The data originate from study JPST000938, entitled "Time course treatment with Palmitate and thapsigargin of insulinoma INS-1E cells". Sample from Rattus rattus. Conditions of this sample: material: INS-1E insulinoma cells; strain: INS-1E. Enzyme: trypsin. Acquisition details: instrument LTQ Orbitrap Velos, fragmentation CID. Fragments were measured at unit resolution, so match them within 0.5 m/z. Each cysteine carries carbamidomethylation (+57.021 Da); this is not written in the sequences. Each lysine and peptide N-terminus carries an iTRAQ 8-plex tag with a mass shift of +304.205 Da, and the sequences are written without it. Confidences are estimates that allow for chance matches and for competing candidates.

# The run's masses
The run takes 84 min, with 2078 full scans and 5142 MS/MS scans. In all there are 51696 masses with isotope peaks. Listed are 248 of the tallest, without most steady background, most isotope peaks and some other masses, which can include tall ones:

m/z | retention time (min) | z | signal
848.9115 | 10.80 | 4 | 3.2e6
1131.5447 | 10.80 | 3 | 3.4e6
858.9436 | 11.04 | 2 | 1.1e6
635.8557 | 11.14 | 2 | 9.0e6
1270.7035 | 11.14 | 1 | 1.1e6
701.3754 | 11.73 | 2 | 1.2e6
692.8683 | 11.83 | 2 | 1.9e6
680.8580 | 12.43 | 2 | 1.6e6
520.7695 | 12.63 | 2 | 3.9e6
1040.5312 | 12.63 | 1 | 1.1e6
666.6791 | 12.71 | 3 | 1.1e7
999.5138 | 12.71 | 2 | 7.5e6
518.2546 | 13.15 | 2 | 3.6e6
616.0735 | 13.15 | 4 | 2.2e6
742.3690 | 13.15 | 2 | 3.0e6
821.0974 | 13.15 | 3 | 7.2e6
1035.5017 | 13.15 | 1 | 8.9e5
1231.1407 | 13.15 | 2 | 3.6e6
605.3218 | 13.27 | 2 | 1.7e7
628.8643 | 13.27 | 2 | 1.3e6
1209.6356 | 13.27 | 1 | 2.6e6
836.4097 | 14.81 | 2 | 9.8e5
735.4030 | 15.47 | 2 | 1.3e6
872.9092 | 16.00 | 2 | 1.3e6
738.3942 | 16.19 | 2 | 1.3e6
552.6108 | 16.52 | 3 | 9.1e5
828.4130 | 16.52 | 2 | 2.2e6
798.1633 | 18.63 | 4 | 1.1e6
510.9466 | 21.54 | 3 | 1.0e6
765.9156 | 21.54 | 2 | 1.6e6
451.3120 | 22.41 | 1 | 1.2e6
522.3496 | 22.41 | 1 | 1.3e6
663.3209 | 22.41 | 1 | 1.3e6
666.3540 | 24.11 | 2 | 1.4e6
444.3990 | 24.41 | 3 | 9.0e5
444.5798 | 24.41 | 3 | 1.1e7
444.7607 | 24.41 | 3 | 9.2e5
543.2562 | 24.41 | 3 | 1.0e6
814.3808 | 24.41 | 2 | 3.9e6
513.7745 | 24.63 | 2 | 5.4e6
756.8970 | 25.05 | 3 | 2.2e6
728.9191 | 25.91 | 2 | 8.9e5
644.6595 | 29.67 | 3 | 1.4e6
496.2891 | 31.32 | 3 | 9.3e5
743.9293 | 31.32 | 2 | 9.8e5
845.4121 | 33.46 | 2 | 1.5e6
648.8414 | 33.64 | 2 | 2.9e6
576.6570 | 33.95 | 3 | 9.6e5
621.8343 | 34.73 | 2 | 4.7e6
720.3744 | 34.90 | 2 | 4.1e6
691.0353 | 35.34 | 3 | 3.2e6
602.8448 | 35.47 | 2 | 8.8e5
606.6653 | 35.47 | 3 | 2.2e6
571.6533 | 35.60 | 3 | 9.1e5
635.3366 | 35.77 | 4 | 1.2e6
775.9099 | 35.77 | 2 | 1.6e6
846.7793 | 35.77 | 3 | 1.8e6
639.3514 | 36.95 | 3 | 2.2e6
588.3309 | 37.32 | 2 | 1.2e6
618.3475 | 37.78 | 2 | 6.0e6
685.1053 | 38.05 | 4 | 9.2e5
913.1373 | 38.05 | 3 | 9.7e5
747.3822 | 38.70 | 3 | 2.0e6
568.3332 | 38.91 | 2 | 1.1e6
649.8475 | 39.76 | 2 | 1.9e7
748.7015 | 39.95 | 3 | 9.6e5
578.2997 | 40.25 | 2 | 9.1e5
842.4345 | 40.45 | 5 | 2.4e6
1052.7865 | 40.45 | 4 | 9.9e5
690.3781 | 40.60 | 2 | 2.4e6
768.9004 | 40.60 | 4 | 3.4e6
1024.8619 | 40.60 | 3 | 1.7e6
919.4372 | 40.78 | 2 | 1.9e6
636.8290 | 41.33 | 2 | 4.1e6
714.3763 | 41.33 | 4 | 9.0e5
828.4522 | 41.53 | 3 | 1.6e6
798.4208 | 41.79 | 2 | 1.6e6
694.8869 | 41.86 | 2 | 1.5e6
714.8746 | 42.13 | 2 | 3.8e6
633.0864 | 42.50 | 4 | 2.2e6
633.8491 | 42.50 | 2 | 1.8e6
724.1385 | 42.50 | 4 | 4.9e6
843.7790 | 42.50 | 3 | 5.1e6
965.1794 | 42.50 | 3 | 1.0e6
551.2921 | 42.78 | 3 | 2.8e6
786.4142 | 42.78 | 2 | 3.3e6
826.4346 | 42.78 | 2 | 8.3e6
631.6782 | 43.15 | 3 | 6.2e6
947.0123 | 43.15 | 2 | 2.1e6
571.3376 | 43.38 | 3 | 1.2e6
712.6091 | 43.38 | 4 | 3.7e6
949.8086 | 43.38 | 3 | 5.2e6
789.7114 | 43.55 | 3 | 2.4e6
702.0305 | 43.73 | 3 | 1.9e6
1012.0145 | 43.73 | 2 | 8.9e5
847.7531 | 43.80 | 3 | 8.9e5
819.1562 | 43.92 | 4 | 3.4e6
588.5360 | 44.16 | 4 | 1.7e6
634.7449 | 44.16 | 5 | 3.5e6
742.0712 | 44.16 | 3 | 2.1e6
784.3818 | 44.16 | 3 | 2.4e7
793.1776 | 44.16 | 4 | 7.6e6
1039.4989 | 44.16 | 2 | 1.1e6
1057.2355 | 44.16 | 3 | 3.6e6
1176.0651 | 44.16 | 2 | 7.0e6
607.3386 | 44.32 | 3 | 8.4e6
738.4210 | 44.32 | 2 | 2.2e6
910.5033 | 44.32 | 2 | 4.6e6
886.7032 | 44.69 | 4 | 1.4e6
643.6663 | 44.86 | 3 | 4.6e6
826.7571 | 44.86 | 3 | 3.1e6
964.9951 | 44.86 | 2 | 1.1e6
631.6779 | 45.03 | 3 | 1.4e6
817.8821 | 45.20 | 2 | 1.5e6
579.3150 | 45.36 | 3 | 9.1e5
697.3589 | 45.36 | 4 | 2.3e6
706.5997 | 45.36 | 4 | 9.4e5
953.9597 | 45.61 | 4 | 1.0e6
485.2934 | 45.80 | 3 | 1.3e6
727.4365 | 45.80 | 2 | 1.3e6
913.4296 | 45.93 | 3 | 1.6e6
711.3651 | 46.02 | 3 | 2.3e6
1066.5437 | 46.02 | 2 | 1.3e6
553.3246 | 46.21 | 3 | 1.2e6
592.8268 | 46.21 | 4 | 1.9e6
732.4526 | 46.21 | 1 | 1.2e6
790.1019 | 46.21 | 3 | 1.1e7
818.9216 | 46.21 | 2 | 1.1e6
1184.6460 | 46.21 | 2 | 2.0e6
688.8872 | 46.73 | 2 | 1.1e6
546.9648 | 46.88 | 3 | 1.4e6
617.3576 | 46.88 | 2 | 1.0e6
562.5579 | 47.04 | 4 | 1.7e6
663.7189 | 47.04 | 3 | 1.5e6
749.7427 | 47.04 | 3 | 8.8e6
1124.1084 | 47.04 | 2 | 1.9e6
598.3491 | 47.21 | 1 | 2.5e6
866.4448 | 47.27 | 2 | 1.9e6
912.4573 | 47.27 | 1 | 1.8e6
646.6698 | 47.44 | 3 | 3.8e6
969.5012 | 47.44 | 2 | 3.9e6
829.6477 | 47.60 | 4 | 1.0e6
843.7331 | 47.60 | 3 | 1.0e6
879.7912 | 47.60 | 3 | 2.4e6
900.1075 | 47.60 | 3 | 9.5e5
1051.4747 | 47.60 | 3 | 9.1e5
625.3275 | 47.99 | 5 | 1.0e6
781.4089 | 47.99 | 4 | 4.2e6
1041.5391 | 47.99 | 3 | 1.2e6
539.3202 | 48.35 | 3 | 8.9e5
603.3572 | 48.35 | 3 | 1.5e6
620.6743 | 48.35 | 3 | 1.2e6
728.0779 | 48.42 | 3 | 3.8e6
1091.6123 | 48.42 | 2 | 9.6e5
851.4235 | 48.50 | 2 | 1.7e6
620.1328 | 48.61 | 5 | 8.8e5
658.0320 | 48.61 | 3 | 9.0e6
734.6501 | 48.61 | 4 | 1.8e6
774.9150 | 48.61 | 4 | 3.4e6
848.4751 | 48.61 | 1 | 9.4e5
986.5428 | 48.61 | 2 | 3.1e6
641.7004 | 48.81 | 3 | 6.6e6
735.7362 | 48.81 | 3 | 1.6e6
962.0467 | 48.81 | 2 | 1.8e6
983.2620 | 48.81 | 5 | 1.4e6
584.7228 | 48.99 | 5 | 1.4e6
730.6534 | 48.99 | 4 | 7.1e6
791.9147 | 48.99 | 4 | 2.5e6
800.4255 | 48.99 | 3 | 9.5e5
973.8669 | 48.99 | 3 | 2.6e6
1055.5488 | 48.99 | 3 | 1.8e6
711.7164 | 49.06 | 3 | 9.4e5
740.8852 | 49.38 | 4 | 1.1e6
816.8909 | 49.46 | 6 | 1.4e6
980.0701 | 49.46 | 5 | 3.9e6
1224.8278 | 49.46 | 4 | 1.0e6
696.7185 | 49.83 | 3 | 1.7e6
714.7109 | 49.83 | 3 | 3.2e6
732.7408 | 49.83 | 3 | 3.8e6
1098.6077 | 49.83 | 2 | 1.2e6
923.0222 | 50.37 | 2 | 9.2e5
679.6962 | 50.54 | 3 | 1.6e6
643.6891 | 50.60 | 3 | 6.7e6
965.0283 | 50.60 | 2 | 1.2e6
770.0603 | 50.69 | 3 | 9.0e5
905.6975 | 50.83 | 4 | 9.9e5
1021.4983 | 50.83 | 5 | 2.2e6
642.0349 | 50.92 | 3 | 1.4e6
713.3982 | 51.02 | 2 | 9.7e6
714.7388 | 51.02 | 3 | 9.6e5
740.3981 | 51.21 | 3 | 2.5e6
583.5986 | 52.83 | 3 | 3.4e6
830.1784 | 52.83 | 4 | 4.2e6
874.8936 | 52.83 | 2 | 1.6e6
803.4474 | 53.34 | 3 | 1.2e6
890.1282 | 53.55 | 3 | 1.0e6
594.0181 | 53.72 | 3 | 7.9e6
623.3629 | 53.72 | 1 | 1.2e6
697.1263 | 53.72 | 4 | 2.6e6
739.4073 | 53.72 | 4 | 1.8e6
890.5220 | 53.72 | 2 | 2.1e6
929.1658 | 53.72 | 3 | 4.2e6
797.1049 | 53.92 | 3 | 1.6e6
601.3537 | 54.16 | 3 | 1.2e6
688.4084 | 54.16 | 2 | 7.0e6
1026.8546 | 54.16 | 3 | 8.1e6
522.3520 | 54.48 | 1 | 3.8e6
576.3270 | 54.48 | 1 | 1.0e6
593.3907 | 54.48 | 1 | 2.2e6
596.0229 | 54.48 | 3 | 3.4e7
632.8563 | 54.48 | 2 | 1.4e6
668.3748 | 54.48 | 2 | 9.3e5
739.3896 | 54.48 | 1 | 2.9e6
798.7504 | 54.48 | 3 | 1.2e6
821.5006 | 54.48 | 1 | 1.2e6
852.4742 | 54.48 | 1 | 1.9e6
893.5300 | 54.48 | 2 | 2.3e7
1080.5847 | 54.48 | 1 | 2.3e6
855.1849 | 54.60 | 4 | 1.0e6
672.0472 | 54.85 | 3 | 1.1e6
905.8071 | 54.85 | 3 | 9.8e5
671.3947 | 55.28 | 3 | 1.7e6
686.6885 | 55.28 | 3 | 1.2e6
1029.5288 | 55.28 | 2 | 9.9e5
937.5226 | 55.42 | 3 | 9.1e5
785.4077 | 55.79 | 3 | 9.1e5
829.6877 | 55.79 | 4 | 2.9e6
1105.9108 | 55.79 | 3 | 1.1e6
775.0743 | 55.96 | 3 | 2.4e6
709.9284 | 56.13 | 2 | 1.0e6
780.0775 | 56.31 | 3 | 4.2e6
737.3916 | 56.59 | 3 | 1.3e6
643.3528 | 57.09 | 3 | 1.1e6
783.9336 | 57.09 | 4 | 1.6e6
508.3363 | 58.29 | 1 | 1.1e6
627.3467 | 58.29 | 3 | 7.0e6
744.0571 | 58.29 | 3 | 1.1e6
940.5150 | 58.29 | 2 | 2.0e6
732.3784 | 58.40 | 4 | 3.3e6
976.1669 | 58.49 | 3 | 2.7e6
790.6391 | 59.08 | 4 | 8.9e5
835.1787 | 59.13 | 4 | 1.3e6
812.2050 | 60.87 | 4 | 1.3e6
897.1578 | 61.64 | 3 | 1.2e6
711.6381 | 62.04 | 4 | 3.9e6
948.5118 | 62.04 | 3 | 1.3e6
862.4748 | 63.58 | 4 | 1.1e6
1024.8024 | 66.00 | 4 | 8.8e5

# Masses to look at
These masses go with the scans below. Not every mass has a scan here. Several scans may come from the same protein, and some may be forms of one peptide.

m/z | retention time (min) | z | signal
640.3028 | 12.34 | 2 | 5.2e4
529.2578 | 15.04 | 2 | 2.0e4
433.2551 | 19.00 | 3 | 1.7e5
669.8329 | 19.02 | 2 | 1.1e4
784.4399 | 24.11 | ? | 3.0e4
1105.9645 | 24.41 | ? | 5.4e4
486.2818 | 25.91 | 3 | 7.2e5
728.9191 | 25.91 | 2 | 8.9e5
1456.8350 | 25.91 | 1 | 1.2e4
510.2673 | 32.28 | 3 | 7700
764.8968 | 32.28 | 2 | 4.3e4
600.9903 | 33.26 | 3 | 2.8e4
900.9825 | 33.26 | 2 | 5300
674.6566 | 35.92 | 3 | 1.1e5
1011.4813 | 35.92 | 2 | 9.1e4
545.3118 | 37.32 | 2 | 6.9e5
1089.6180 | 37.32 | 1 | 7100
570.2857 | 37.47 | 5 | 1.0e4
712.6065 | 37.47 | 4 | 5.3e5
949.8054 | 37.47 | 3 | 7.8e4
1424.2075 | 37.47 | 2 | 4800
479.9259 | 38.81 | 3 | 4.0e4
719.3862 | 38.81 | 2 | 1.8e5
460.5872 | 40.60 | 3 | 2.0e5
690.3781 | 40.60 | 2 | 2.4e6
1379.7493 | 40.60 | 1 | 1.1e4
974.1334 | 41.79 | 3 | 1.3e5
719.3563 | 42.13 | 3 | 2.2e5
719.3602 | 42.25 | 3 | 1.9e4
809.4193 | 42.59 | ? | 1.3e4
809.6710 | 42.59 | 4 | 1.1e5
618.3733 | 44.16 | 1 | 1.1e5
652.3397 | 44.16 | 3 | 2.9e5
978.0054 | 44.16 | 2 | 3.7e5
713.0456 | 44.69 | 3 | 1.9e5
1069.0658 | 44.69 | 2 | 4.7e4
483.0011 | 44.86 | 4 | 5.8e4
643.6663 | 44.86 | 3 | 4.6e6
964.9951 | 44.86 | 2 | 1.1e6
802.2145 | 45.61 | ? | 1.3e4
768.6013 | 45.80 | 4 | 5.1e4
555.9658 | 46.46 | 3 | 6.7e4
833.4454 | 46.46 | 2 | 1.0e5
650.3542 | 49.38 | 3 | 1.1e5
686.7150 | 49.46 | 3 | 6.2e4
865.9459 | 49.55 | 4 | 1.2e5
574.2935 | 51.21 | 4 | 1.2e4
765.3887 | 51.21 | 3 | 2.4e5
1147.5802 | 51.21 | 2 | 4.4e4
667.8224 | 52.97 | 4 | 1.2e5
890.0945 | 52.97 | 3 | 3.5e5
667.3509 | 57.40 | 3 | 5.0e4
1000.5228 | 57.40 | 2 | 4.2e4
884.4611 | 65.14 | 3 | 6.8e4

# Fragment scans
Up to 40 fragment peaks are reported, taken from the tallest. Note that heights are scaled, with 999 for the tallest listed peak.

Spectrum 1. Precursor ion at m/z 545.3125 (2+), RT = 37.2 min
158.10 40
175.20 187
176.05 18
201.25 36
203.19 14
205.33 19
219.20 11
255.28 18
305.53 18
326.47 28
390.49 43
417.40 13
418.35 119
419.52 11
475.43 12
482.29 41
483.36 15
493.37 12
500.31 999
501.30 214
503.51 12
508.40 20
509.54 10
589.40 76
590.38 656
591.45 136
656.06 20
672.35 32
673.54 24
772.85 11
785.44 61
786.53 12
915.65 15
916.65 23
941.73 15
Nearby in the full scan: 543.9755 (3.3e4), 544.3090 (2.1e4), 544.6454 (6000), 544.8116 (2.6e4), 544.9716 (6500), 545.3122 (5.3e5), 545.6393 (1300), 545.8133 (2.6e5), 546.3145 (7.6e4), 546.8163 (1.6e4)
Top hit: IGDPLDR, 95%
Identified fragments:
- y1+, 175.20
- y4+, 500.31
- y6+, 672.35
- b1+, 418.35
- b3+, 590.38
- y1-NH3+, 158.10
- y4-H2O+, 482.29
- a1+, 390.49
- b1+ isotope, 419.52
- y4+ isotope, 501.30
- b3+ isotope, 591.45

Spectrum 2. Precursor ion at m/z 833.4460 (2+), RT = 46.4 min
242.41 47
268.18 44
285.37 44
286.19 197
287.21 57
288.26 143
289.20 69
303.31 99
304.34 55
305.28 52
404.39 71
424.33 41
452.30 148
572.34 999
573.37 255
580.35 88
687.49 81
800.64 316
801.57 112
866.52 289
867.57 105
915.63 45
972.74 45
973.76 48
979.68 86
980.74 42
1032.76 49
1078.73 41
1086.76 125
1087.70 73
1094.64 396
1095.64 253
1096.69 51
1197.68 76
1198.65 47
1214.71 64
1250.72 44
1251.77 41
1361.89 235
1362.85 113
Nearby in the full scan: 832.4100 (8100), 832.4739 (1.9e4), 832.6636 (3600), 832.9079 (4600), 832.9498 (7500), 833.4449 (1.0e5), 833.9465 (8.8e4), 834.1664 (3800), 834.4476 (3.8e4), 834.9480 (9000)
Top hit: FQNGDIDGVLQR, 99%
Identified fragments:
- y2+, 303.31
- y5+, 572.34
- y6+, 687.49
- y7+, 800.64
- y8+, 915.63
- y9+, 972.74
- y10+, 1086.76
- y11+, 1214.71
- b1+, 452.30
- b2+, 580.35
- b5+, 866.52
- b6+, 979.68
- b7+, 1094.64
- b9+, 1250.72
- y2-H2O+, 285.37
- y2-NH3+, 286.19
- y11-NH3+, 1197.68
- a1+, 424.33
- y5+ isotope, 573.37
- y7+ isotope, 801.57
- b5+ isotope, 867.57
- b6+ isotope, 980.74
- y10+ isotope, 1087.70
- b7+ isotope, 1095.64
- y11-NH3+ isotope, 1198.65
- b9+ isotope, 1251.77

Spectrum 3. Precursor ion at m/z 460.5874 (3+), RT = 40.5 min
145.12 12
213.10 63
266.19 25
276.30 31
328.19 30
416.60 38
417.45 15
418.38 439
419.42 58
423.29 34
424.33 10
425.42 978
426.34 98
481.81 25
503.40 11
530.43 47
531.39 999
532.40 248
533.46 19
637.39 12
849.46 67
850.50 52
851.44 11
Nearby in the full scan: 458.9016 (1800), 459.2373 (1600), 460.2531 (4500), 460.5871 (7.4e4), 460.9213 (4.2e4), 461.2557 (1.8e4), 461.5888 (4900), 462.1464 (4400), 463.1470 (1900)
Top hit: LIPDDVM[Oxidation]TR, 99%
Identified fragments:
- y2+, 276.30
- y3+, 423.29
- y5+, 637.39
- y7+, 849.46
- y7++, 425.42
- y8++, 481.81
- b1+, 418.38
- b2+, 531.39
- b1+ isotope, 419.42
- y3+ isotope, 424.33
- b2+ isotope, 532.40

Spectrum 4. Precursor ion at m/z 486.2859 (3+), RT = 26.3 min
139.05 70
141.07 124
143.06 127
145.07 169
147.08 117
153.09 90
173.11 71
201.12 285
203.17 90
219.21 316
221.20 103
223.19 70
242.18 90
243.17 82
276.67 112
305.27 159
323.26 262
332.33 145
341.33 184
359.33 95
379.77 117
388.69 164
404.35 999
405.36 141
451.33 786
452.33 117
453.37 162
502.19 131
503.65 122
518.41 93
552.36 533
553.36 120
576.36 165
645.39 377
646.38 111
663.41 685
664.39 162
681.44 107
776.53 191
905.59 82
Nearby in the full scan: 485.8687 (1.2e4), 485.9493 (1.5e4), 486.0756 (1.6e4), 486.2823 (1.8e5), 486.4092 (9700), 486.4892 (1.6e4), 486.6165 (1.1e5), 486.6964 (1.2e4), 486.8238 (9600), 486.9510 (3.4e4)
Top hit: VN[Deamidated]GSLETK, 85%
Identified fragments:
- y1+, 451.33
- y2+, 552.36
- y3+, 681.44
- y3++, 341.33
- b1+, 404.35
- b3+, 576.36
- b4+, 663.41
- b4++, 332.33
- b5+, 776.53
- b6+, 905.59
- b6++, 453.37
- y7-H2O++, 518.41
- b4-H2O+, 645.39
- b4-H2O++, 323.26
- b5-H2O++, 379.77
- b5++ or y4-H2O++, 388.69
- b1+ isotope, 405.36
- y1+ isotope, 452.33
- y2+ isotope, 553.36
- b4-H2O+ isotope, 646.38

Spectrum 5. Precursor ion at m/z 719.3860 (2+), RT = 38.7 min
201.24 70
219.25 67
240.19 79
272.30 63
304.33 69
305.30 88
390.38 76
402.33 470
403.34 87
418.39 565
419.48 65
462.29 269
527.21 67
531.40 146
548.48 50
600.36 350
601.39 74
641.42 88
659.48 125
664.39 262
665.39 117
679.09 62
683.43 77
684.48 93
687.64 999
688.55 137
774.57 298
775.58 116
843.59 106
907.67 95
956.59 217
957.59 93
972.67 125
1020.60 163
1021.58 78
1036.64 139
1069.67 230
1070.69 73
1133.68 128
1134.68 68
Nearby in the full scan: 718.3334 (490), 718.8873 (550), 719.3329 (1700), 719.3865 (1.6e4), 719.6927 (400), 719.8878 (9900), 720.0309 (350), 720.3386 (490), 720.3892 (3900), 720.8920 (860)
Top hit: LLQDM[Oxidation]DINR, 99%
Identified fragments:
- y3+, 402.33
- y5+, 664.39
- y7+, 907.67
- y8+, 1020.60
- b1+, 418.39
- b2+, 531.40
- b3+, 659.48
- b4+, 774.57
- b6+, 1036.64
- y2-NH3+, 272.30
- b3-H2O+, 641.42
- a1+, 390.38
- y3+ isotope, 403.34
- b1+ isotope, 419.48
- y5+ isotope, 665.39
- b4+ isotope, 775.58
- y8+ isotope, 1021.58

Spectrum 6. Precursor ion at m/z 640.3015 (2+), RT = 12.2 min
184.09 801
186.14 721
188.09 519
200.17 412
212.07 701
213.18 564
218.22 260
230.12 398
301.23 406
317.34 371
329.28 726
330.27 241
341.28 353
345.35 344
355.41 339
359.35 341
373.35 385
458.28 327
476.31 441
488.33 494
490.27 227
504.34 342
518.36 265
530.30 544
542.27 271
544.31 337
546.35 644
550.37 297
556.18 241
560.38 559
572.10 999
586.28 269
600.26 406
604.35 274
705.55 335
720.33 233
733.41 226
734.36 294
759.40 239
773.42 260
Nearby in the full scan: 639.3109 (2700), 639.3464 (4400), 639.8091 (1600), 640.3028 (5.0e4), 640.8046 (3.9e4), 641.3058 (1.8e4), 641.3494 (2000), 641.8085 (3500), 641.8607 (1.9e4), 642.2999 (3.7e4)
Top hit: no peptide assigned

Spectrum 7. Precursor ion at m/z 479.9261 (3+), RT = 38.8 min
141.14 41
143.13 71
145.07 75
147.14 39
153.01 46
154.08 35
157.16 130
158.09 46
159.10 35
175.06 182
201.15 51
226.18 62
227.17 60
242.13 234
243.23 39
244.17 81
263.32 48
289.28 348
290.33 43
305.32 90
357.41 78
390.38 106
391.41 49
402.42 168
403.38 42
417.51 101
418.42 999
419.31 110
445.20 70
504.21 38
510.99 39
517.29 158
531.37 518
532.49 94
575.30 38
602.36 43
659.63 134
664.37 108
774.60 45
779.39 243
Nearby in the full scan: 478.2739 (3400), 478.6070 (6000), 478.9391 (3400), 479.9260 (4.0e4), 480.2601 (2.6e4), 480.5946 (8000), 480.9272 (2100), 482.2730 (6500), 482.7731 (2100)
The same neutral mass as scan 5, at another charge and at about the same time. Recurring here: that scan's b1+, b2+, b3+, b4+, y3+ and y5+.
Top hit: LLQDM[Oxidation]DINR, 99%
Identified fragments:
- y1+, 175.06
- y2+, 289.28
- y3+, 402.42
- y4+, 517.29
- y5+, 664.37
- y6+, 779.39
- y8++, 510.99
- b1+, 418.42
- b2+, 531.37
- b3+, 659.63
- b4+, 774.60
- b7++, 575.30
- y1-H2O+, 157.16
- y6++ or a1+, 390.38
- y3+ isotope, 403.38
- b1+ isotope, 419.31
- b2+ isotope, 532.49

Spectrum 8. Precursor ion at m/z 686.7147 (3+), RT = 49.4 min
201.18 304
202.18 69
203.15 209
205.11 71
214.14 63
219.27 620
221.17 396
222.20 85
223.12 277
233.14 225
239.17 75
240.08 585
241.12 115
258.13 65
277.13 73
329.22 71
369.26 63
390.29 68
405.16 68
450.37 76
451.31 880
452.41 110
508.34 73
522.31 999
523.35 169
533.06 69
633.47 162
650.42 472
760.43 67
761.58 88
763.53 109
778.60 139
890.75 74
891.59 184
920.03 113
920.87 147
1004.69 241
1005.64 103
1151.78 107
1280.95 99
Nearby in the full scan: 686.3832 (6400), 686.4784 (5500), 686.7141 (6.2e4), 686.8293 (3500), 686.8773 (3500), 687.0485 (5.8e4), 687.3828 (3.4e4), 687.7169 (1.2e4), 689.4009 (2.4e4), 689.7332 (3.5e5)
Top hit: TEDIQLFEQQAK, 99%
Identified fragments:
- y1+, 451.31
- y2+, 522.31
- y4+, 778.60
- b3+, 650.42
- b4+, 763.53
- b5+, 891.59
- b6+, 1004.69
- b7+, 1151.78
- b8+, 1280.95
- y3-NH3+, 633.47
- y4-NH3+, 761.58
- y1+ isotope, 452.41
- y2+ isotope, 523.35
- b6+ isotope, 1005.64

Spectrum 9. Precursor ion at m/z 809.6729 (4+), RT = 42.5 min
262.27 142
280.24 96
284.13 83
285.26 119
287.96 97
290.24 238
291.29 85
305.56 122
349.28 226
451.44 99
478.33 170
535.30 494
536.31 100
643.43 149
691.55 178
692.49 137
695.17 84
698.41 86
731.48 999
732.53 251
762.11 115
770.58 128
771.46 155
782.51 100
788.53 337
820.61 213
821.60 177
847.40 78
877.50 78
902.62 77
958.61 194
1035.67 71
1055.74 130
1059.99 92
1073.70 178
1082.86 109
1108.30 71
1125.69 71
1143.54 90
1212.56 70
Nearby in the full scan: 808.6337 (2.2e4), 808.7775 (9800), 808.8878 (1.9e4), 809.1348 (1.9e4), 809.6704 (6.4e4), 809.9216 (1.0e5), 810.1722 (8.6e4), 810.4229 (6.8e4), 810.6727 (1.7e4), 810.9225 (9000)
Top hit: SGLEEPGKDGDGQTLANGLGPVGESSR, 99%
Identified fragments:
- y2+, 262.27
- y3+, 349.28
- y4+, 478.33
- y5+, 535.30
- y7+, 731.48
- y8+, 788.53
- y9++, 451.44
- y10+, 958.61
- y12+, 1143.54
- b4+, 691.55
- b11++, 847.40
- b16++, 1082.86
- y8-H2O+, 770.58
- y8-NH3+, 771.46
- y12-H2O+, 1125.69
- b16-H2O++, 1073.70
- b5+ or y17-H2O++, 820.61
- y5+ isotope, 536.31
- y7+ isotope, 732.53

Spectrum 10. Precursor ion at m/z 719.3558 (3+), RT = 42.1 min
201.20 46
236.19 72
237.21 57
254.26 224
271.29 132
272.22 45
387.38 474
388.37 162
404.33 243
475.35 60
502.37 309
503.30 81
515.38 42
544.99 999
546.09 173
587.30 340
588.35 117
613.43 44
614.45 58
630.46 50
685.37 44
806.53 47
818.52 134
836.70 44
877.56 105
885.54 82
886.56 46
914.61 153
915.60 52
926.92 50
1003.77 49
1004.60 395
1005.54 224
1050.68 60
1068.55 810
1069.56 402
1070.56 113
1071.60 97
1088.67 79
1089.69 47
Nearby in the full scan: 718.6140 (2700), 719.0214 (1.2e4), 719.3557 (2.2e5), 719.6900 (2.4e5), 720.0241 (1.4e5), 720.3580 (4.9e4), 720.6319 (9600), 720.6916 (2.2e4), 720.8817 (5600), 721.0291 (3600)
Top hit: VATTEM[Oxidation]DPRW[Dioxidation]DDLVR, 40%
Identified fragments:
- y3+, 387.38
- y4+, 502.37
- y8+, 1088.67
- y8++, 544.99
- b1+, 404.33
- b2+, 475.35
- b5+, 806.53
- b7+, 1068.55
- b12++, 885.54
- y6-NH3+, 818.52
- y3+ isotope, 388.37
- y4+ isotope, 503.30
- b7+ isotope, 1069.56
- y8+ isotope, 1089.69

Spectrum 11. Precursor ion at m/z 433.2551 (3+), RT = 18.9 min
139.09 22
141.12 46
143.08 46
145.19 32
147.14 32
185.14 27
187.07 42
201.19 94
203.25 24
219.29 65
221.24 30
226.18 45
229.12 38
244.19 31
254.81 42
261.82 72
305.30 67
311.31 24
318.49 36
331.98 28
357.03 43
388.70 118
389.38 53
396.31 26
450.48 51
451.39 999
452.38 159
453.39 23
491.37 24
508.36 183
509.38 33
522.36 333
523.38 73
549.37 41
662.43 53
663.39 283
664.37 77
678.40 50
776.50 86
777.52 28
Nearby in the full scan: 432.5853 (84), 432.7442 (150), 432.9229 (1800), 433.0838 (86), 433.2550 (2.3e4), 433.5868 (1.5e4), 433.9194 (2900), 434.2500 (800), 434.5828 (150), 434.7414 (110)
Top hit: DAGDLAK, 90%
Identified fragments:
- y1+, 451.39
- y2+, 522.36
- b2+, 491.37
- b4+, 663.39
- b5+, 776.50
- b5++, 388.70
- y1+ isotope, 452.38
- y2+ isotope, 523.38
- b4+ isotope, 664.37
- b5+ isotope, 777.52

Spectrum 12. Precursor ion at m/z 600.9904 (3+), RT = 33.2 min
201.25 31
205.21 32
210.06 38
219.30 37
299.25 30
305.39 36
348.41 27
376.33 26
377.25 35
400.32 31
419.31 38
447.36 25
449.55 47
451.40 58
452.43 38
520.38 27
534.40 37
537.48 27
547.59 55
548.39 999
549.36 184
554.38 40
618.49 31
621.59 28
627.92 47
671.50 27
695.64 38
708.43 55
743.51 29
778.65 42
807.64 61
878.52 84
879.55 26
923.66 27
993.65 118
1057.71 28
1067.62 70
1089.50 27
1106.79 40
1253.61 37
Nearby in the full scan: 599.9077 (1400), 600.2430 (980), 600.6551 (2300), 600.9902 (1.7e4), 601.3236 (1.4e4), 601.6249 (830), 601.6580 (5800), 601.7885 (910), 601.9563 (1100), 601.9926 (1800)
Top hit: NDSSVADLM[Oxidation]PK, 99%
Identified fragments:
- y1+, 451.40
- y2+, 548.39
- y3+, 695.64
- y3++, 348.41
- y5+, 923.66
- y7++, 547.59
- b1+, 419.31
- b2+, 534.40
- b4+, 708.43
- b5+, 807.64
- b6+, 878.52
- b7+, 993.65
- b8+, 1106.79
- b9+, 1253.61
- b9-H2O++, 618.49
- y2+ isotope, 549.36
- b6+ isotope, 879.55

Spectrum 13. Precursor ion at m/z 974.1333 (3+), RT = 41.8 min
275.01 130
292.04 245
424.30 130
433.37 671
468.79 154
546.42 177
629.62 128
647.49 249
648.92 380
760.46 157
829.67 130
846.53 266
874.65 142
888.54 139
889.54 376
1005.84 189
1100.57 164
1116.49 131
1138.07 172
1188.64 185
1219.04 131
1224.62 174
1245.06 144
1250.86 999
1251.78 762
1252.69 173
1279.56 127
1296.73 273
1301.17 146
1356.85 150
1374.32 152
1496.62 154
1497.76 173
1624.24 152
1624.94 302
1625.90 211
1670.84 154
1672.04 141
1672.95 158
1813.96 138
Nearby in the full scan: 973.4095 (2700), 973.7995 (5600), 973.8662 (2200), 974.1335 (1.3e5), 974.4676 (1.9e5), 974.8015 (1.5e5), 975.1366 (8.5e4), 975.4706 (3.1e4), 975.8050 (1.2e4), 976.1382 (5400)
Top hit: QITAQAW[Dioxidation]DGTTDYQVEETSRER, 35%
Identified fragments:
- y10+, 1296.73
- y10++, 648.92
- y14+, 1670.84
- y21++, 1245.06
- b1+, 433.37
- b2+, 546.42
- b3+, 647.49
- b5+, 846.53
- b8+, 1250.86
- b12+, 1624.94
- y6-NH3+, 760.46
- y7-H2O+, 888.54
- y7-NH3+ or a6+, 889.54
- b8+ isotope, 1251.78
- b12+ isotope, 1625.90

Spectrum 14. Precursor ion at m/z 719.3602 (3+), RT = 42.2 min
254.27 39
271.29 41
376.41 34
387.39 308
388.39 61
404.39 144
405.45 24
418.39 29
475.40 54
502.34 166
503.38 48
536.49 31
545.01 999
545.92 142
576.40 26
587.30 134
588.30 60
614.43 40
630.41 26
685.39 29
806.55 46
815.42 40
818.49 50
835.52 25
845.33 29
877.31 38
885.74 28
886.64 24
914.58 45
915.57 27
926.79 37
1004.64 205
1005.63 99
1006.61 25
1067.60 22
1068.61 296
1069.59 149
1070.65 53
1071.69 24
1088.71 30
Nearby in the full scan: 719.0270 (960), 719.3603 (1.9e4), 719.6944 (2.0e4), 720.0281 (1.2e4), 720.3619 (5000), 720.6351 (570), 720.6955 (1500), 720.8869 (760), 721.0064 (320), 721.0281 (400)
Top hit: VATTEM[Oxidation]DPRW[Dioxidation]DDLVR, 85%
Identified fragments:
- y3+, 387.39
- y4+, 502.34
- y6+, 835.52
- y6++, 418.39
- y8+, 1088.71
- y8++, 545.01
- b1+, 404.39
- b2+, 475.40
- b3+, 576.40
- b5+, 806.55
- b7+, 1068.61
- y6-NH3+, 818.49
- a1+, 376.41
- y3+ isotope, 388.39
- b1+ isotope, 405.45
- y4+ isotope, 503.38
- b7+ isotope, 1069.59

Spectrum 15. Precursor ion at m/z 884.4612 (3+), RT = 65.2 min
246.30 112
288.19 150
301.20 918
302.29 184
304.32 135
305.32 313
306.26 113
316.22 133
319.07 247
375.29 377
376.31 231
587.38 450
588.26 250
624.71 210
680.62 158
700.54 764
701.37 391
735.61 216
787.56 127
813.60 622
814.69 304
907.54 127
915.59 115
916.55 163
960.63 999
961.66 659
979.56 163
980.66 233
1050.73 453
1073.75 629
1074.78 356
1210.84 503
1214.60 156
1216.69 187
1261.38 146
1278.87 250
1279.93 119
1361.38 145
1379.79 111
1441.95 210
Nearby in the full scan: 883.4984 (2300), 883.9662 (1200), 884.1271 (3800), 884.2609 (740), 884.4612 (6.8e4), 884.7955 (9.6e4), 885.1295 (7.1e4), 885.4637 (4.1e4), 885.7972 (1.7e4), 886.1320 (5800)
Top hit: LAM[Oxidation]VEDAVEYHLFLIPDEAR, 99%
Identified fragments:
- y2+, 246.30
- y3+, 375.29
- y5+, 587.38
- y6+, 700.54
- y7+, 813.60
- y8+, 960.63
- y9+, 1073.75
- y10+, 1210.84
- b3++, 319.07
- b4+, 735.61
- b6+, 979.56
- b7+, 1050.73
- b9+, 1278.87
- b10+, 1441.95
- y6+ isotope, 701.37
- y7+ isotope, 814.69
- y8+ isotope, 961.66
- y9+ isotope, 1074.78
- b9+ isotope, 1279.93

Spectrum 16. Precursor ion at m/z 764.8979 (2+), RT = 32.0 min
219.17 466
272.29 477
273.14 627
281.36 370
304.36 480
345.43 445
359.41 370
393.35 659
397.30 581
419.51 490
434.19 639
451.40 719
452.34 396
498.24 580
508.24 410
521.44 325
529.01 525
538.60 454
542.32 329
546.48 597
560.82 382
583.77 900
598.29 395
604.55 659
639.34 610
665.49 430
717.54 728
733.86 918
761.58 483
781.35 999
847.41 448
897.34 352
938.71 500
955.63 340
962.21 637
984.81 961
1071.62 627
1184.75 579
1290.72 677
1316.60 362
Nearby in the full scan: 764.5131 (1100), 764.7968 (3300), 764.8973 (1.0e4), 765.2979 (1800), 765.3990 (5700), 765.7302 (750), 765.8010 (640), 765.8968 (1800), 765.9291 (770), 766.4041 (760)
Top hit: NSPEDHSLLVN, 90%
Identified fragments:
- y3+, 345.43
- b1+, 419.51
- b5+, 847.41
- b6+, 984.81
- b7+, 1071.62
- b8+, 1184.75

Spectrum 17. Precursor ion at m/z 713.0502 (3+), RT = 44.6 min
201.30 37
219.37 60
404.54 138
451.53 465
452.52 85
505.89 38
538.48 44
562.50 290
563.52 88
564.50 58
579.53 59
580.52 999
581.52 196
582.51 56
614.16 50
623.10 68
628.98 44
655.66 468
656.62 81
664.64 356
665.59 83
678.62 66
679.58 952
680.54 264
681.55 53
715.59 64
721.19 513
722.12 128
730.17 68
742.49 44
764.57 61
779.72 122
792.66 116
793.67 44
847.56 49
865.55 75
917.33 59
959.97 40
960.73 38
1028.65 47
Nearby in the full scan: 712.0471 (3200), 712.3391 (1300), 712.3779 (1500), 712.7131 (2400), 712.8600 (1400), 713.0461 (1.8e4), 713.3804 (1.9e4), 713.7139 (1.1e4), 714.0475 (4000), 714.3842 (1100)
Top hit: VCEATYDTTLVEK, 99%
Identified fragments:
- y1+, 451.53
- y2+, 580.52
- y3+, 679.58
- y4+, 792.66
- b1+, 404.54
- b4+, 764.57
- b5+, 865.55
- b6+, 1028.65
- b8++, 623.10
- b10++, 730.17
- b11++, 779.72
- y2-H2O+, 562.50
- y9-H2O++, 678.62
- b5-H2O+, 847.56
- b6-H2O++, 505.89
- b9-H2O++, 664.64
- b10-H2O++, 721.19
- y1+ isotope, 452.52
- y2+ isotope, 581.52
- y3+ isotope, 680.54
- y4+ isotope, 793.67

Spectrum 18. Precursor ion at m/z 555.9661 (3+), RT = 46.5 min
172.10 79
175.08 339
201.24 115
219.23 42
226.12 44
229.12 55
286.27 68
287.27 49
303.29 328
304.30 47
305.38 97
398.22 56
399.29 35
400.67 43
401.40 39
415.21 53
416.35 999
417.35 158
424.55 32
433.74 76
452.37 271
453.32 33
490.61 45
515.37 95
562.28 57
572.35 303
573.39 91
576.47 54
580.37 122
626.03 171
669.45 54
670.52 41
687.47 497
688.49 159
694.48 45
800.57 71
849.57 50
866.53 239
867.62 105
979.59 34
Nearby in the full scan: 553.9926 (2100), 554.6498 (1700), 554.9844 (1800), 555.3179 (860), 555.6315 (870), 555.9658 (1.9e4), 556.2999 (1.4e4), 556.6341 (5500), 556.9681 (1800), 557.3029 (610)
Same neutral mass as scan 2, in a different charge state and at about the same time. Recurring here: that scan's b1+, b2+, b5+, b6+, y2+, y5+, y6+ and y7+.
Top hit: FQNGDIDGVLQR, 99%
Identified fragments:
- y1+, 175.08
- y2+, 303.29
- y3+, 416.35
- y4+, 515.37
- y5+, 572.35
- y6+, 687.47
- y7+, 800.57
- b1+, 452.37
- b2+, 580.37
- b3+, 694.48
- b5+, 866.53
- b6+, 979.59
- b8++, 576.47
- b9++, 626.03
- y2-NH3+, 286.27
- y6-H2O+, 669.45
- b5-NH3+, 849.57
- y3+ isotope, 417.35
- b1+ isotope, 453.32
- y5+ isotope, 573.39
- y6+ isotope, 688.49
- b5+ isotope, 867.62

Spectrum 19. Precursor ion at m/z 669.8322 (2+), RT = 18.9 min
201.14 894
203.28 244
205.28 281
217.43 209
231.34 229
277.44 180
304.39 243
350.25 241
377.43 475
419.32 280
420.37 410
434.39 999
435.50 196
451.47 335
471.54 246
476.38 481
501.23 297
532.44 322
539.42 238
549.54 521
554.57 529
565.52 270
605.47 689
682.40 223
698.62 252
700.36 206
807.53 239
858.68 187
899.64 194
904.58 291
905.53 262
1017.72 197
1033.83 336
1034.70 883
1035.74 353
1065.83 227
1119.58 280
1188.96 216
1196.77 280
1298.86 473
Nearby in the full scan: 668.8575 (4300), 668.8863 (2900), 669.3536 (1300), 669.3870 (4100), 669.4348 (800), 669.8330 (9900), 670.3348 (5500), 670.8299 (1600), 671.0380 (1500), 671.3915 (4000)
Top hit: NLEEDCVR, 95%
Identified fragments:
- y3+, 434.39
- y4+, 549.54
- y6+, 807.53
- b1+, 419.32
- b2+, 532.44
- y3+ isotope, 435.50

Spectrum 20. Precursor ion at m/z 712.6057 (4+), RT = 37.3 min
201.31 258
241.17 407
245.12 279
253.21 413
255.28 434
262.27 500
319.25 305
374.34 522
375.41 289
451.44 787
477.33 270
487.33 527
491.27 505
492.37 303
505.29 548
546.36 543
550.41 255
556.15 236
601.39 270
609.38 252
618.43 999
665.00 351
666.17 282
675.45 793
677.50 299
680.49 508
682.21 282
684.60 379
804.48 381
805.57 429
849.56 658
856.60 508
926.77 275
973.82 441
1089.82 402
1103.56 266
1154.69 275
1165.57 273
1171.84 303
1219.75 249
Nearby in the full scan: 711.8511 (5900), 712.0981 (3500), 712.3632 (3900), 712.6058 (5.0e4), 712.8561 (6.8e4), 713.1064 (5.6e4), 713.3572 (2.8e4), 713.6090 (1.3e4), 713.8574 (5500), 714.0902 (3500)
Top hit: SLLPEEDRDNVREGEEENLGSR, 90%
Identified fragments:
- y2+, 262.27
- y3+, 319.25
- y5+, 546.36
- y6+, 675.45
- y7+, 804.48
- b2+, 505.29
- b3+, 618.43
- b9++, 680.49
- b15+++, 682.21
- y2-NH3+, 245.12
- y21-H2O++, 1219.75
- a2+, 477.33

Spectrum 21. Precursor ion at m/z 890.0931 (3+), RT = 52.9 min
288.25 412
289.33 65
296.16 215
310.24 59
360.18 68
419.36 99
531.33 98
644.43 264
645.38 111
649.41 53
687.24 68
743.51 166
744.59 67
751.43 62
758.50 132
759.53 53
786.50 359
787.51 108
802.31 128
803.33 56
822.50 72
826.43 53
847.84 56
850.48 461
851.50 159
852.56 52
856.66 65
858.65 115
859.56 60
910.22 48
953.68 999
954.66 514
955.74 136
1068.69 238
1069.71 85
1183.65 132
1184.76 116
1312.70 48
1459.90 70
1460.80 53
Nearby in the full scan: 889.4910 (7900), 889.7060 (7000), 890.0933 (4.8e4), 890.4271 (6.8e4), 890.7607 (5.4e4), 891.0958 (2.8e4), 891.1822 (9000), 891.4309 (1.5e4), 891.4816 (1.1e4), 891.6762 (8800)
Top hit: NM[Oxidation]FHPM[Oxidation]DFEDDPLVLNEIR, 99%
Identified fragments:
- y2+, 288.25
- y4+, 531.33
- y5+, 644.43
- y6+, 743.51
- y7+, 856.66
- y8+, 953.68
- y9+, 1068.69
- y10+, 1183.65
- y11+, 1312.70
- y12+, 1459.90
- y15++, 910.22
- b1+, 419.36
- b4+, 850.48
- b11++, 858.65
- a4+, 822.50
- y5+ isotope, 645.38
- y6+ isotope, 744.59
- b4+ isotope, 851.50
- y8+ isotope, 954.66
- y10+ isotope, 1184.76
- y12+ isotope, 1460.80

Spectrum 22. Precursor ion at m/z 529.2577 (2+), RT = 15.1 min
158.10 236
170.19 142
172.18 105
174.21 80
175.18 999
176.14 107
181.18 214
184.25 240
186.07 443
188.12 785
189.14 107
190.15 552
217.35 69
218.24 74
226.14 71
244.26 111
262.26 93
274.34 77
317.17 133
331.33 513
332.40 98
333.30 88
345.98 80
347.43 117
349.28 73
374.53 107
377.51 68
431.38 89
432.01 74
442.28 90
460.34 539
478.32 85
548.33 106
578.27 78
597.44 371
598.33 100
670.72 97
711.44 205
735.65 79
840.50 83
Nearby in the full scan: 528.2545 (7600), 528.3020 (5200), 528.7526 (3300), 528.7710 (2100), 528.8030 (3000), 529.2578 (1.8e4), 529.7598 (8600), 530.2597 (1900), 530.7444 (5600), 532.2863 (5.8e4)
Top hit: not identified

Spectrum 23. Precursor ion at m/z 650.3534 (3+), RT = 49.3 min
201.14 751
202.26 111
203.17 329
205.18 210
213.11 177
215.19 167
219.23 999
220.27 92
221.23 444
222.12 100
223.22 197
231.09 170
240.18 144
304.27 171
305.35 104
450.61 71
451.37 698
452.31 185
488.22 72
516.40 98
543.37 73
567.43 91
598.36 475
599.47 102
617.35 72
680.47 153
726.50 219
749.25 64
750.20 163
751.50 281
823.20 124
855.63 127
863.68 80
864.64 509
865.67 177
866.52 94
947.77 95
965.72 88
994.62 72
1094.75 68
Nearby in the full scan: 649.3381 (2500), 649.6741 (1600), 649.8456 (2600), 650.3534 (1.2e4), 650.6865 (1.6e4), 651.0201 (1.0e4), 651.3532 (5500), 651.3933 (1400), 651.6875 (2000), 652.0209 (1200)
Top hit: FDLALTEEQM[Oxidation]K, 99%
Identified fragments:
- y1+, 451.37
- y2+, 598.36
- y3+, 726.50
- y4+, 855.63
- y6++, 543.37
- b2+, 567.43
- b3+, 680.47
- b4+, 751.50
- b5+, 864.64
- b6+, 965.72
- b7+, 1094.75
- b10++, 750.20
- y2+ isotope, 599.47
- b5+ isotope, 865.67

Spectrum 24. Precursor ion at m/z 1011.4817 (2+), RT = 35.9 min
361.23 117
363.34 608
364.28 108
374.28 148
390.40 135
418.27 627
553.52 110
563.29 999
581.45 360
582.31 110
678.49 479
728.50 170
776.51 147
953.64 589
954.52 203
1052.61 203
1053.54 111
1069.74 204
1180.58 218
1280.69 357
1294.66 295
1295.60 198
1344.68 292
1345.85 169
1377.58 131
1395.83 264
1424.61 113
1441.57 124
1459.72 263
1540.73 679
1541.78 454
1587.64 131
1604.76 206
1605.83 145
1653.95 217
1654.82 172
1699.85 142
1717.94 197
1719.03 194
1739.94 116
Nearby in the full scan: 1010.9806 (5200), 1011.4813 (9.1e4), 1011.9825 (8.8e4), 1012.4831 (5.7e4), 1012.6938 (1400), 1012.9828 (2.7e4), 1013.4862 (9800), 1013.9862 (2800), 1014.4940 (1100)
Top hit: IYM[Oxidation]NQVCDDTVTSR, 99%
Identified fragments:
- y3+, 363.34
- y5+, 563.29
- y6+, 678.49
- y10+, 1180.58
- y11+, 1294.66
- y12+, 1441.57
- y13+, 1604.76
- b1+, 418.27
- b2+, 581.45
- b3+, 728.50
- b6+, 1069.74
- b8+, 1344.68
- b9+, 1459.72
- y7-NH3+, 776.51
- y12-NH3+, 1424.61
- y13-NH3+, 1587.64
- a1+, 390.40
- a2+, 553.52
- y8+ or b5-NH3+, 953.64
- b6-NH3+ or y9+, 1052.61
- y3+ isotope, 364.28
- b2+ isotope, 582.31
- y11+ isotope, 1295.60
- b8+ isotope, 1345.85
- y13+ isotope, 1605.83

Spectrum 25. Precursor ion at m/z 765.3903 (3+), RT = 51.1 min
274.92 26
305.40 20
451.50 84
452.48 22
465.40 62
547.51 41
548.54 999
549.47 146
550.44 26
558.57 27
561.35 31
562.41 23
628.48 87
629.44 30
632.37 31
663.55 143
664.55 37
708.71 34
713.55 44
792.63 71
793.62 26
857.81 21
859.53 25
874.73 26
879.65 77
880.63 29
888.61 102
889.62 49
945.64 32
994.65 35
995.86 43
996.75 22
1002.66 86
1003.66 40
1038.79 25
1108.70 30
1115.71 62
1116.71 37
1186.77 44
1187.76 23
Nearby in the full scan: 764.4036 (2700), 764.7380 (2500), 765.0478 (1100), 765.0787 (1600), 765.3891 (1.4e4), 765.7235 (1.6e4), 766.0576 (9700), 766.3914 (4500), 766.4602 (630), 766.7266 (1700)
Top hit: CYLFGGLANDSEDPK, 99%
Identified fragments:
- y1+, 451.50
- y2+, 548.54
- y2++, 274.92
- y3+, 663.55
- y4+, 792.63
- y5+, 879.65
- y6+, 994.65
- y7+, 1108.70
- b1+, 465.40
- b2+, 628.48
- b4+, 888.61
- b5+, 945.64
- b6+, 1002.66
- b7+, 1115.71
- b7++, 558.57
- b8+, 1186.77
- b10++, 708.71
- a3+, 713.55
- y1+ isotope, 452.48
- y2+ isotope, 549.47
- b2+ isotope, 629.44
- y3+ isotope, 664.55
- y4+ isotope, 793.62
- y5+ isotope, 880.63
- b4+ isotope, 889.62
- b6+ isotope, 1003.66
- b7+ isotope, 1116.71
- b8+ isotope, 1187.76

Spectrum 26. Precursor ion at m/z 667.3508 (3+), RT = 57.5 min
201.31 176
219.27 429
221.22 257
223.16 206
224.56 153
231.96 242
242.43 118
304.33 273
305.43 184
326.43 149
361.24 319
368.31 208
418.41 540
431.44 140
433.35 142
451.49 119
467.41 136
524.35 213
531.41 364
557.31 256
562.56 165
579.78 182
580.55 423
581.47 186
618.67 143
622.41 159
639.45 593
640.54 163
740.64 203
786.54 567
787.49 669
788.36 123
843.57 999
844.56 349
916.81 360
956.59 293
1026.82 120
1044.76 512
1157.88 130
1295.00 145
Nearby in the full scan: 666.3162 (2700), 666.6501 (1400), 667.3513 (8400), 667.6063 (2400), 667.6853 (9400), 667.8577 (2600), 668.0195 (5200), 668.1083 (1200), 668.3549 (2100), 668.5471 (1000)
Top hit: LIQAGEQLGFDYGER, 99%
Identified fragments:
- y2+, 304.33
- y3+, 361.24
- y4+, 524.35
- y5+, 639.45
- y6+, 786.54
- y7+, 843.57
- y8+, 956.59
- b1+, 418.41
- b2+, 531.41
- b5+, 787.49
- b6+, 916.81
- b7+, 1044.76
- b8+, 1157.88
- b8++, 579.78
- y5-NH3+, 622.41
- b7-H2O+, 1026.82
- y5+ isotope, 640.54
- b5+ isotope, 788.36
- y7+ isotope, 844.56

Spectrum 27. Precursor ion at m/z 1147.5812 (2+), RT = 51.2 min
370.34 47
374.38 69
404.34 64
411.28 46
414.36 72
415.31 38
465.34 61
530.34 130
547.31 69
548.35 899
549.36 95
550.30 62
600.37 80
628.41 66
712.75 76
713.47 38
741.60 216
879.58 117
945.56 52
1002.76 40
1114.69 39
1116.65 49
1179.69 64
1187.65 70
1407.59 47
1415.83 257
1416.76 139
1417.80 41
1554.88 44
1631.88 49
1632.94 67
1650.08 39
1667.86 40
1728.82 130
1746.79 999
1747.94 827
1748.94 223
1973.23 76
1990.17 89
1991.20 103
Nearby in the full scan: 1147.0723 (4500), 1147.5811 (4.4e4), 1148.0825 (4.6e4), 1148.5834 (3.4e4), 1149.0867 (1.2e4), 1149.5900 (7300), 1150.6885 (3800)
The same neutral mass as scan 25, at another charge and at about the same time. The peaks in common include scan 25's b1+, b2+, b5+, b6+, y2+ and y5+.
Top hit: CYLFGGLANDSEDPK, 99%
Identified fragments:
- y2+, 548.35
- y5+, 879.58
- y8+, 1179.69
- b1+, 465.34
- b2+, 628.41
- b3+, 741.60
- b5+, 945.56
- b6+, 1002.76
- b10+, 1415.83
- b12+, 1631.88
- b13+, 1746.79
- y2-H2O+, 530.34
- y13-NH3+, 1650.08
- b13-H2O+, 1728.82
- a2+, 600.37
- a3+, 713.47
- y2+ isotope, 549.36
- b10+ isotope, 1416.76
- b13+ isotope, 1747.94

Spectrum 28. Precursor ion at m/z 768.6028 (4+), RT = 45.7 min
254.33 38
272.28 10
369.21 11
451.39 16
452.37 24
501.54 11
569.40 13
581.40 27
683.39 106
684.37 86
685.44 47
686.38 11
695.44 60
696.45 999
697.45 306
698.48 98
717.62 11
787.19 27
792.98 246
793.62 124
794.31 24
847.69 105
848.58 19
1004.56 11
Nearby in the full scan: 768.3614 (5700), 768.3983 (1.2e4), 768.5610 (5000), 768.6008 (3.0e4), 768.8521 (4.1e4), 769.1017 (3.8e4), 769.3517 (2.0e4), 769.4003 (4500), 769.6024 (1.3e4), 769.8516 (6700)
Top hit: FEDPRDAEDAIYGRNGYDYGQCR, 90%
Identified fragments:
- y5+, 683.39
- y20+++, 792.98
- b1+, 452.37
- b2+, 581.40
- b3+, 696.45
- b4+, 793.62
- b3+ isotope, 697.45

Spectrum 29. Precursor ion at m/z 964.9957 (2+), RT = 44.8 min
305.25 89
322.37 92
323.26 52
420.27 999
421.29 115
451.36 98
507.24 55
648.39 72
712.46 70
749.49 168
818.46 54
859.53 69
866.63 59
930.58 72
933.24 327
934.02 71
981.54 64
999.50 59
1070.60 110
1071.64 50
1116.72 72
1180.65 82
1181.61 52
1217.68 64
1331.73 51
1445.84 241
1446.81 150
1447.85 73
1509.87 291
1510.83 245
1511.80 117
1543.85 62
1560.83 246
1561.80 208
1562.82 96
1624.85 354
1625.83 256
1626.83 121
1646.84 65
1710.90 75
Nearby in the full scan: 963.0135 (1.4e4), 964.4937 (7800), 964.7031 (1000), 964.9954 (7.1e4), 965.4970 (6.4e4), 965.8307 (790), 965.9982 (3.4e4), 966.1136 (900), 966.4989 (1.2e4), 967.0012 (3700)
Top hit: N[Deamidated]SLESYAFNM[Oxidation]K, 99%
Identified fragments:
- y1+, 451.36
- y3+, 712.46
- y4+, 859.53
- y5+, 930.58
- y7+, 1180.65
- y10+, 1509.87
- b1+, 420.27
- b2+, 507.24
- b4+, 749.49
- b6+, 999.50
- b7+, 1070.60
- b8+, 1217.68
- b9+, 1331.73
- b5-H2O+, 818.46
- b6-H2O+, 981.54
- b1+ isotope, 421.29
- b7+ isotope, 1071.64
- y7+ isotope, 1181.61
- y10+ isotope, 1510.83

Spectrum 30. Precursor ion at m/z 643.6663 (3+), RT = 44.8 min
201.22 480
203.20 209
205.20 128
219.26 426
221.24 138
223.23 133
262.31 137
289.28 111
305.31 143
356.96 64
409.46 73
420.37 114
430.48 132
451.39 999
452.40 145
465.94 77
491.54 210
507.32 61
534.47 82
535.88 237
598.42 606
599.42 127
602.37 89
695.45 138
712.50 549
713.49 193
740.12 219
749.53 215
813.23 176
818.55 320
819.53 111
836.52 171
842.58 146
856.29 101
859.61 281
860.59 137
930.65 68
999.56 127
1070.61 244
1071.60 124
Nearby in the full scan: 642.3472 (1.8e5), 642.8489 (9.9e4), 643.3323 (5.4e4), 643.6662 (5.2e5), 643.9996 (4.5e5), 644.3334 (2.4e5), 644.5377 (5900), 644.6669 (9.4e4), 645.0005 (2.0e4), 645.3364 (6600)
The same neutral mass as scan 29, in a different charge state and at about the same time. Shared peaks include scan 29's b2+, b4+, b6+, b7+, y1+, y3+, y4+ and y5+.
Top hit: N[Deamidated]SLESYAFNM[Oxidation]K, 99%
Identified fragments:
- y1+, 451.39
- y2+, 598.42
- y3+, 712.50
- y3++, 356.96
- y4+, 859.61
- y4++, 430.48
- y5+, 930.65
- y5++, 465.94
- b1+, 420.37
- b2+, 507.32
- b4+, 749.53
- b5+, 836.52
- b6+, 999.56
- b7+, 1070.61
- b7++, 535.88
- b10++, 740.12
- y3-NH3+, 695.45
- y4-NH3+, 842.58
- b3-H2O+, 602.37
- b6-H2O++, 491.54
- y1+ isotope, 452.40
- y2+ isotope, 599.42
- y3+ isotope, 713.49
- y4+ isotope, 860.59
- b7+ isotope, 1071.60

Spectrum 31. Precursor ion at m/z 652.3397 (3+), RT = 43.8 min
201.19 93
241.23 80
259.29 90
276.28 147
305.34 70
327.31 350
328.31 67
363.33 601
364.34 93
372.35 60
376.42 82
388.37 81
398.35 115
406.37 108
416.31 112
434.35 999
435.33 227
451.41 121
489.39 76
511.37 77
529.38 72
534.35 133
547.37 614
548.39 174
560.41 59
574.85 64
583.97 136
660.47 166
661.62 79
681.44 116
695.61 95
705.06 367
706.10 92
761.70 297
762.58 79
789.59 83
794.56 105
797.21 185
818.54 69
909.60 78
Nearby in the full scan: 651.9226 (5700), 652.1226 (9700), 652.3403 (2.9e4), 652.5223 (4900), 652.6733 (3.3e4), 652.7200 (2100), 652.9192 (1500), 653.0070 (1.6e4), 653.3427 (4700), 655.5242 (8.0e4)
Top hit: TQM[Oxidation]LDQEELLASTR, 99%
Identified fragments:
- y2+, 276.28
- y3+, 363.33
- y4+, 434.35
- y5+, 547.37
- y6+, 660.47
- y7+, 789.59
- b1+, 406.37
- b2+, 534.35
- b3+, 681.44
- b4+, 794.56
- b5+, 909.60
- b7++, 583.97
- b9++, 705.06
- b10++, 761.70
- b11++, 797.21
- y2-NH3+, 259.29
- y4-H2O+, 416.31
- y5-H2O+, 529.38
- b7-H2O++, 574.85
- y3+ isotope, 364.34
- y4+ isotope, 435.33
- y5+ isotope, 548.39
- y6+ isotope, 661.62

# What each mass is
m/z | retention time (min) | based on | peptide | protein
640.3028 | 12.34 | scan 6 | unknown | -
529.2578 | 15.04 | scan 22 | unknown | -
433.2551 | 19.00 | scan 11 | DAGDLAK | Mtrex
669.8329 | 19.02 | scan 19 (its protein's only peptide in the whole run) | NLEEDCVR | Tex9 (rests on one peptide)
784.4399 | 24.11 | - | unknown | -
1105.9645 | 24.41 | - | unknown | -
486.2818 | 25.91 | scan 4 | VN[Deamidated]GSLETK | Vdac1
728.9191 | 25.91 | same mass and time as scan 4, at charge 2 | VN[Deamidated]GSLETK | Vdac1
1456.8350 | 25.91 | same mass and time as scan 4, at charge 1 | VN[Deamidated]GSLETK | Vdac1
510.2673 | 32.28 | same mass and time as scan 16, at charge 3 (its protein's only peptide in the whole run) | NSPEDHSLLVN | Mcoln1 (rests on one peptide)
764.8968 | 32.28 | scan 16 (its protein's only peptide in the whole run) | NSPEDHSLLVN | Mcoln1 (rests on one peptide)
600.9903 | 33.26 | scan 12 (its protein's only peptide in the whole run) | NDSSVADLM[Oxidation]PK | Ssh2 (rests on one peptide)
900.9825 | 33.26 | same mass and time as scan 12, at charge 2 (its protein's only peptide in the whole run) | NDSSVADLM[Oxidation]PK | Ssh2 (rests on one peptide)
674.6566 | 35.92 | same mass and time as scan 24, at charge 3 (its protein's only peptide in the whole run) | IYM[Oxidation]NQVCDDTVTSR | Armcx3 (rests on one peptide)
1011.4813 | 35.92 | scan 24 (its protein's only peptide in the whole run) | IYM[Oxidation]NQVCDDTVTSR | Armcx3 (rests on one peptide)
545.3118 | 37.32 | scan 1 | IGDPLDR | Aldh1l2
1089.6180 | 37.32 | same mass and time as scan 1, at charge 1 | IGDPLDR | Aldh1l2
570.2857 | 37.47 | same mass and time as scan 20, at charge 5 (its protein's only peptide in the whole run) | SLLPEEDRDNVREGEEENLGSR | Fhip1b (rests on one peptide)
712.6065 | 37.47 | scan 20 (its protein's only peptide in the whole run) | SLLPEEDRDNVREGEEENLGSR | Fhip1b (rests on one peptide)
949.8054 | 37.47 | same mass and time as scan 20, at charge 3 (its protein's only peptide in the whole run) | SLLPEEDRDNVREGEEENLGSR | Fhip1b (rests on one peptide)
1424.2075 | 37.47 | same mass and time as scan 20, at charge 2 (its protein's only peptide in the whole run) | SLLPEEDRDNVREGEEENLGSR | Fhip1b (rests on one peptide)
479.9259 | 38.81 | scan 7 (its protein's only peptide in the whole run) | LLQDM[Oxidation]DINR | Lrba (rests on one peptide)
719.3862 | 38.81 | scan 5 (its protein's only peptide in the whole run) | LLQDM[Oxidation]DINR | Lrba (rests on one peptide)
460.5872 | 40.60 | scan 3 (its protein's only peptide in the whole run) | LIPDDVM[Oxidation]TR | Ak3 (rests on one peptide)
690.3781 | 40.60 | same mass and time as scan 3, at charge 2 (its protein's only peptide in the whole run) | LIPDDVM[Oxidation]TR | Ak3 (rests on one peptide)
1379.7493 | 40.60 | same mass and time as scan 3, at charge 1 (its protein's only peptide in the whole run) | LIPDDVM[Oxidation]TR | Ak3 (rests on one peptide)
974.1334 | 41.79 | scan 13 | QITAQAW[Dioxidation]DGTTDYQVEETSRER (only a guess) | Htatsf1, if the peptide is right
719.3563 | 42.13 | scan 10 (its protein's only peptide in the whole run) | VATTEM[Oxidation]DPRW[Dioxidation]DDLVR (only a guess) | Epm2aip1, if the peptide is right (rests on one peptide)
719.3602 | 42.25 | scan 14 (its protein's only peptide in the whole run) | VATTEM[Oxidation]DPRW[Dioxidation]DDLVR | Epm2aip1 (rests on one peptide)
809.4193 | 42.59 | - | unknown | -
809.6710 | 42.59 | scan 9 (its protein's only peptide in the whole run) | SGLEEPGKDGDGQTLANGLGPVGESSR | Ppfia3 (rests on one peptide)
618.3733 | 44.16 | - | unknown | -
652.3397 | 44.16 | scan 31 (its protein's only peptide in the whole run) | TQM[Oxidation]LDQEELLASTR | Kif5b (rests on one peptide)
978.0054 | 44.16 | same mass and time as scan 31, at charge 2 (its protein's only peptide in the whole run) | TQM[Oxidation]LDQEELLASTR | Kif5b (rests on one peptide)
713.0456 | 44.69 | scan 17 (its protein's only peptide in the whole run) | VCEATYDTTLVEK | Ptp4a1 (rests on one peptide)
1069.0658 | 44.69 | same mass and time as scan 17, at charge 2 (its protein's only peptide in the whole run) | VCEATYDTTLVEK | Ptp4a1 (rests on one peptide)
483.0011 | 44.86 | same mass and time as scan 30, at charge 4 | N[Deamidated]SLESYAFNM[Oxidation]K | Hspa8
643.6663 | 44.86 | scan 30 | N[Deamidated]SLESYAFNM[Oxidation]K | Hspa8
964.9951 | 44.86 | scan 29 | N[Deamidated]SLESYAFNM[Oxidation]K | Hspa8
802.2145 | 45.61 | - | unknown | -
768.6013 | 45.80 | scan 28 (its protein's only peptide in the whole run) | FEDPRDAEDAIYGRNGYDYGQCR | Srsf9 (rests on one peptide)
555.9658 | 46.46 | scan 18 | FQNGDIDGVLQR | Aldh1l2
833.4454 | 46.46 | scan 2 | FQNGDIDGVLQR | Aldh1l2
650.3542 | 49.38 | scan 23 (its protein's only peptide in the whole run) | FDLALTEEQM[Oxidation]K | Mrpl19 (rests on one peptide)
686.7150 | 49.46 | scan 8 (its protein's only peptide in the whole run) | TEDIQLFEQQAK | Uncharacterized protein C3orf38 homolog (Q66H33) (rests on one peptide)
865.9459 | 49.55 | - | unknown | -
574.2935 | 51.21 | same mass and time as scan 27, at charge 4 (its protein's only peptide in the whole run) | CYLFGGLANDSEDPK | Hcfc1 (rests on one peptide)
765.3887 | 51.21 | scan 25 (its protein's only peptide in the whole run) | CYLFGGLANDSEDPK | Hcfc1 (rests on one peptide)
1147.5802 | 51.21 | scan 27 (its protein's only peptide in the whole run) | CYLFGGLANDSEDPK | Hcfc1 (rests on one peptide)
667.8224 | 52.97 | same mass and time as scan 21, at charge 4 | NM[Oxidation]FHPM[Oxidation]DFEDDPLVLNEIR | Htatsf1
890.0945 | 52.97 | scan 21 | NM[Oxidation]FHPM[Oxidation]DFEDDPLVLNEIR | Htatsf1
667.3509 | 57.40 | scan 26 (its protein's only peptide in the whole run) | LIQAGEQLGFDYGER | Ehmt1 (rests on one peptide)
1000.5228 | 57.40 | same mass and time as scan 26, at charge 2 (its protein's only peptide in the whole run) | LIQAGEQLGFDYGER | Ehmt1 (rests on one peptide)
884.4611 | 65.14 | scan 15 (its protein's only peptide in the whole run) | LAM[Oxidation]VEDAVEYHLFLIPDEAR | Ecd (rests on one peptide)

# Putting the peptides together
- Scans 1, 2 and 18: 2 peptides of 10-formyltetrahydrofolate dehydrogenase (Aldh1l2, A0A8I5ZRH3, Rattus norvegicus). These scans cover residues 757-763 and 836-847 of its 923 residues.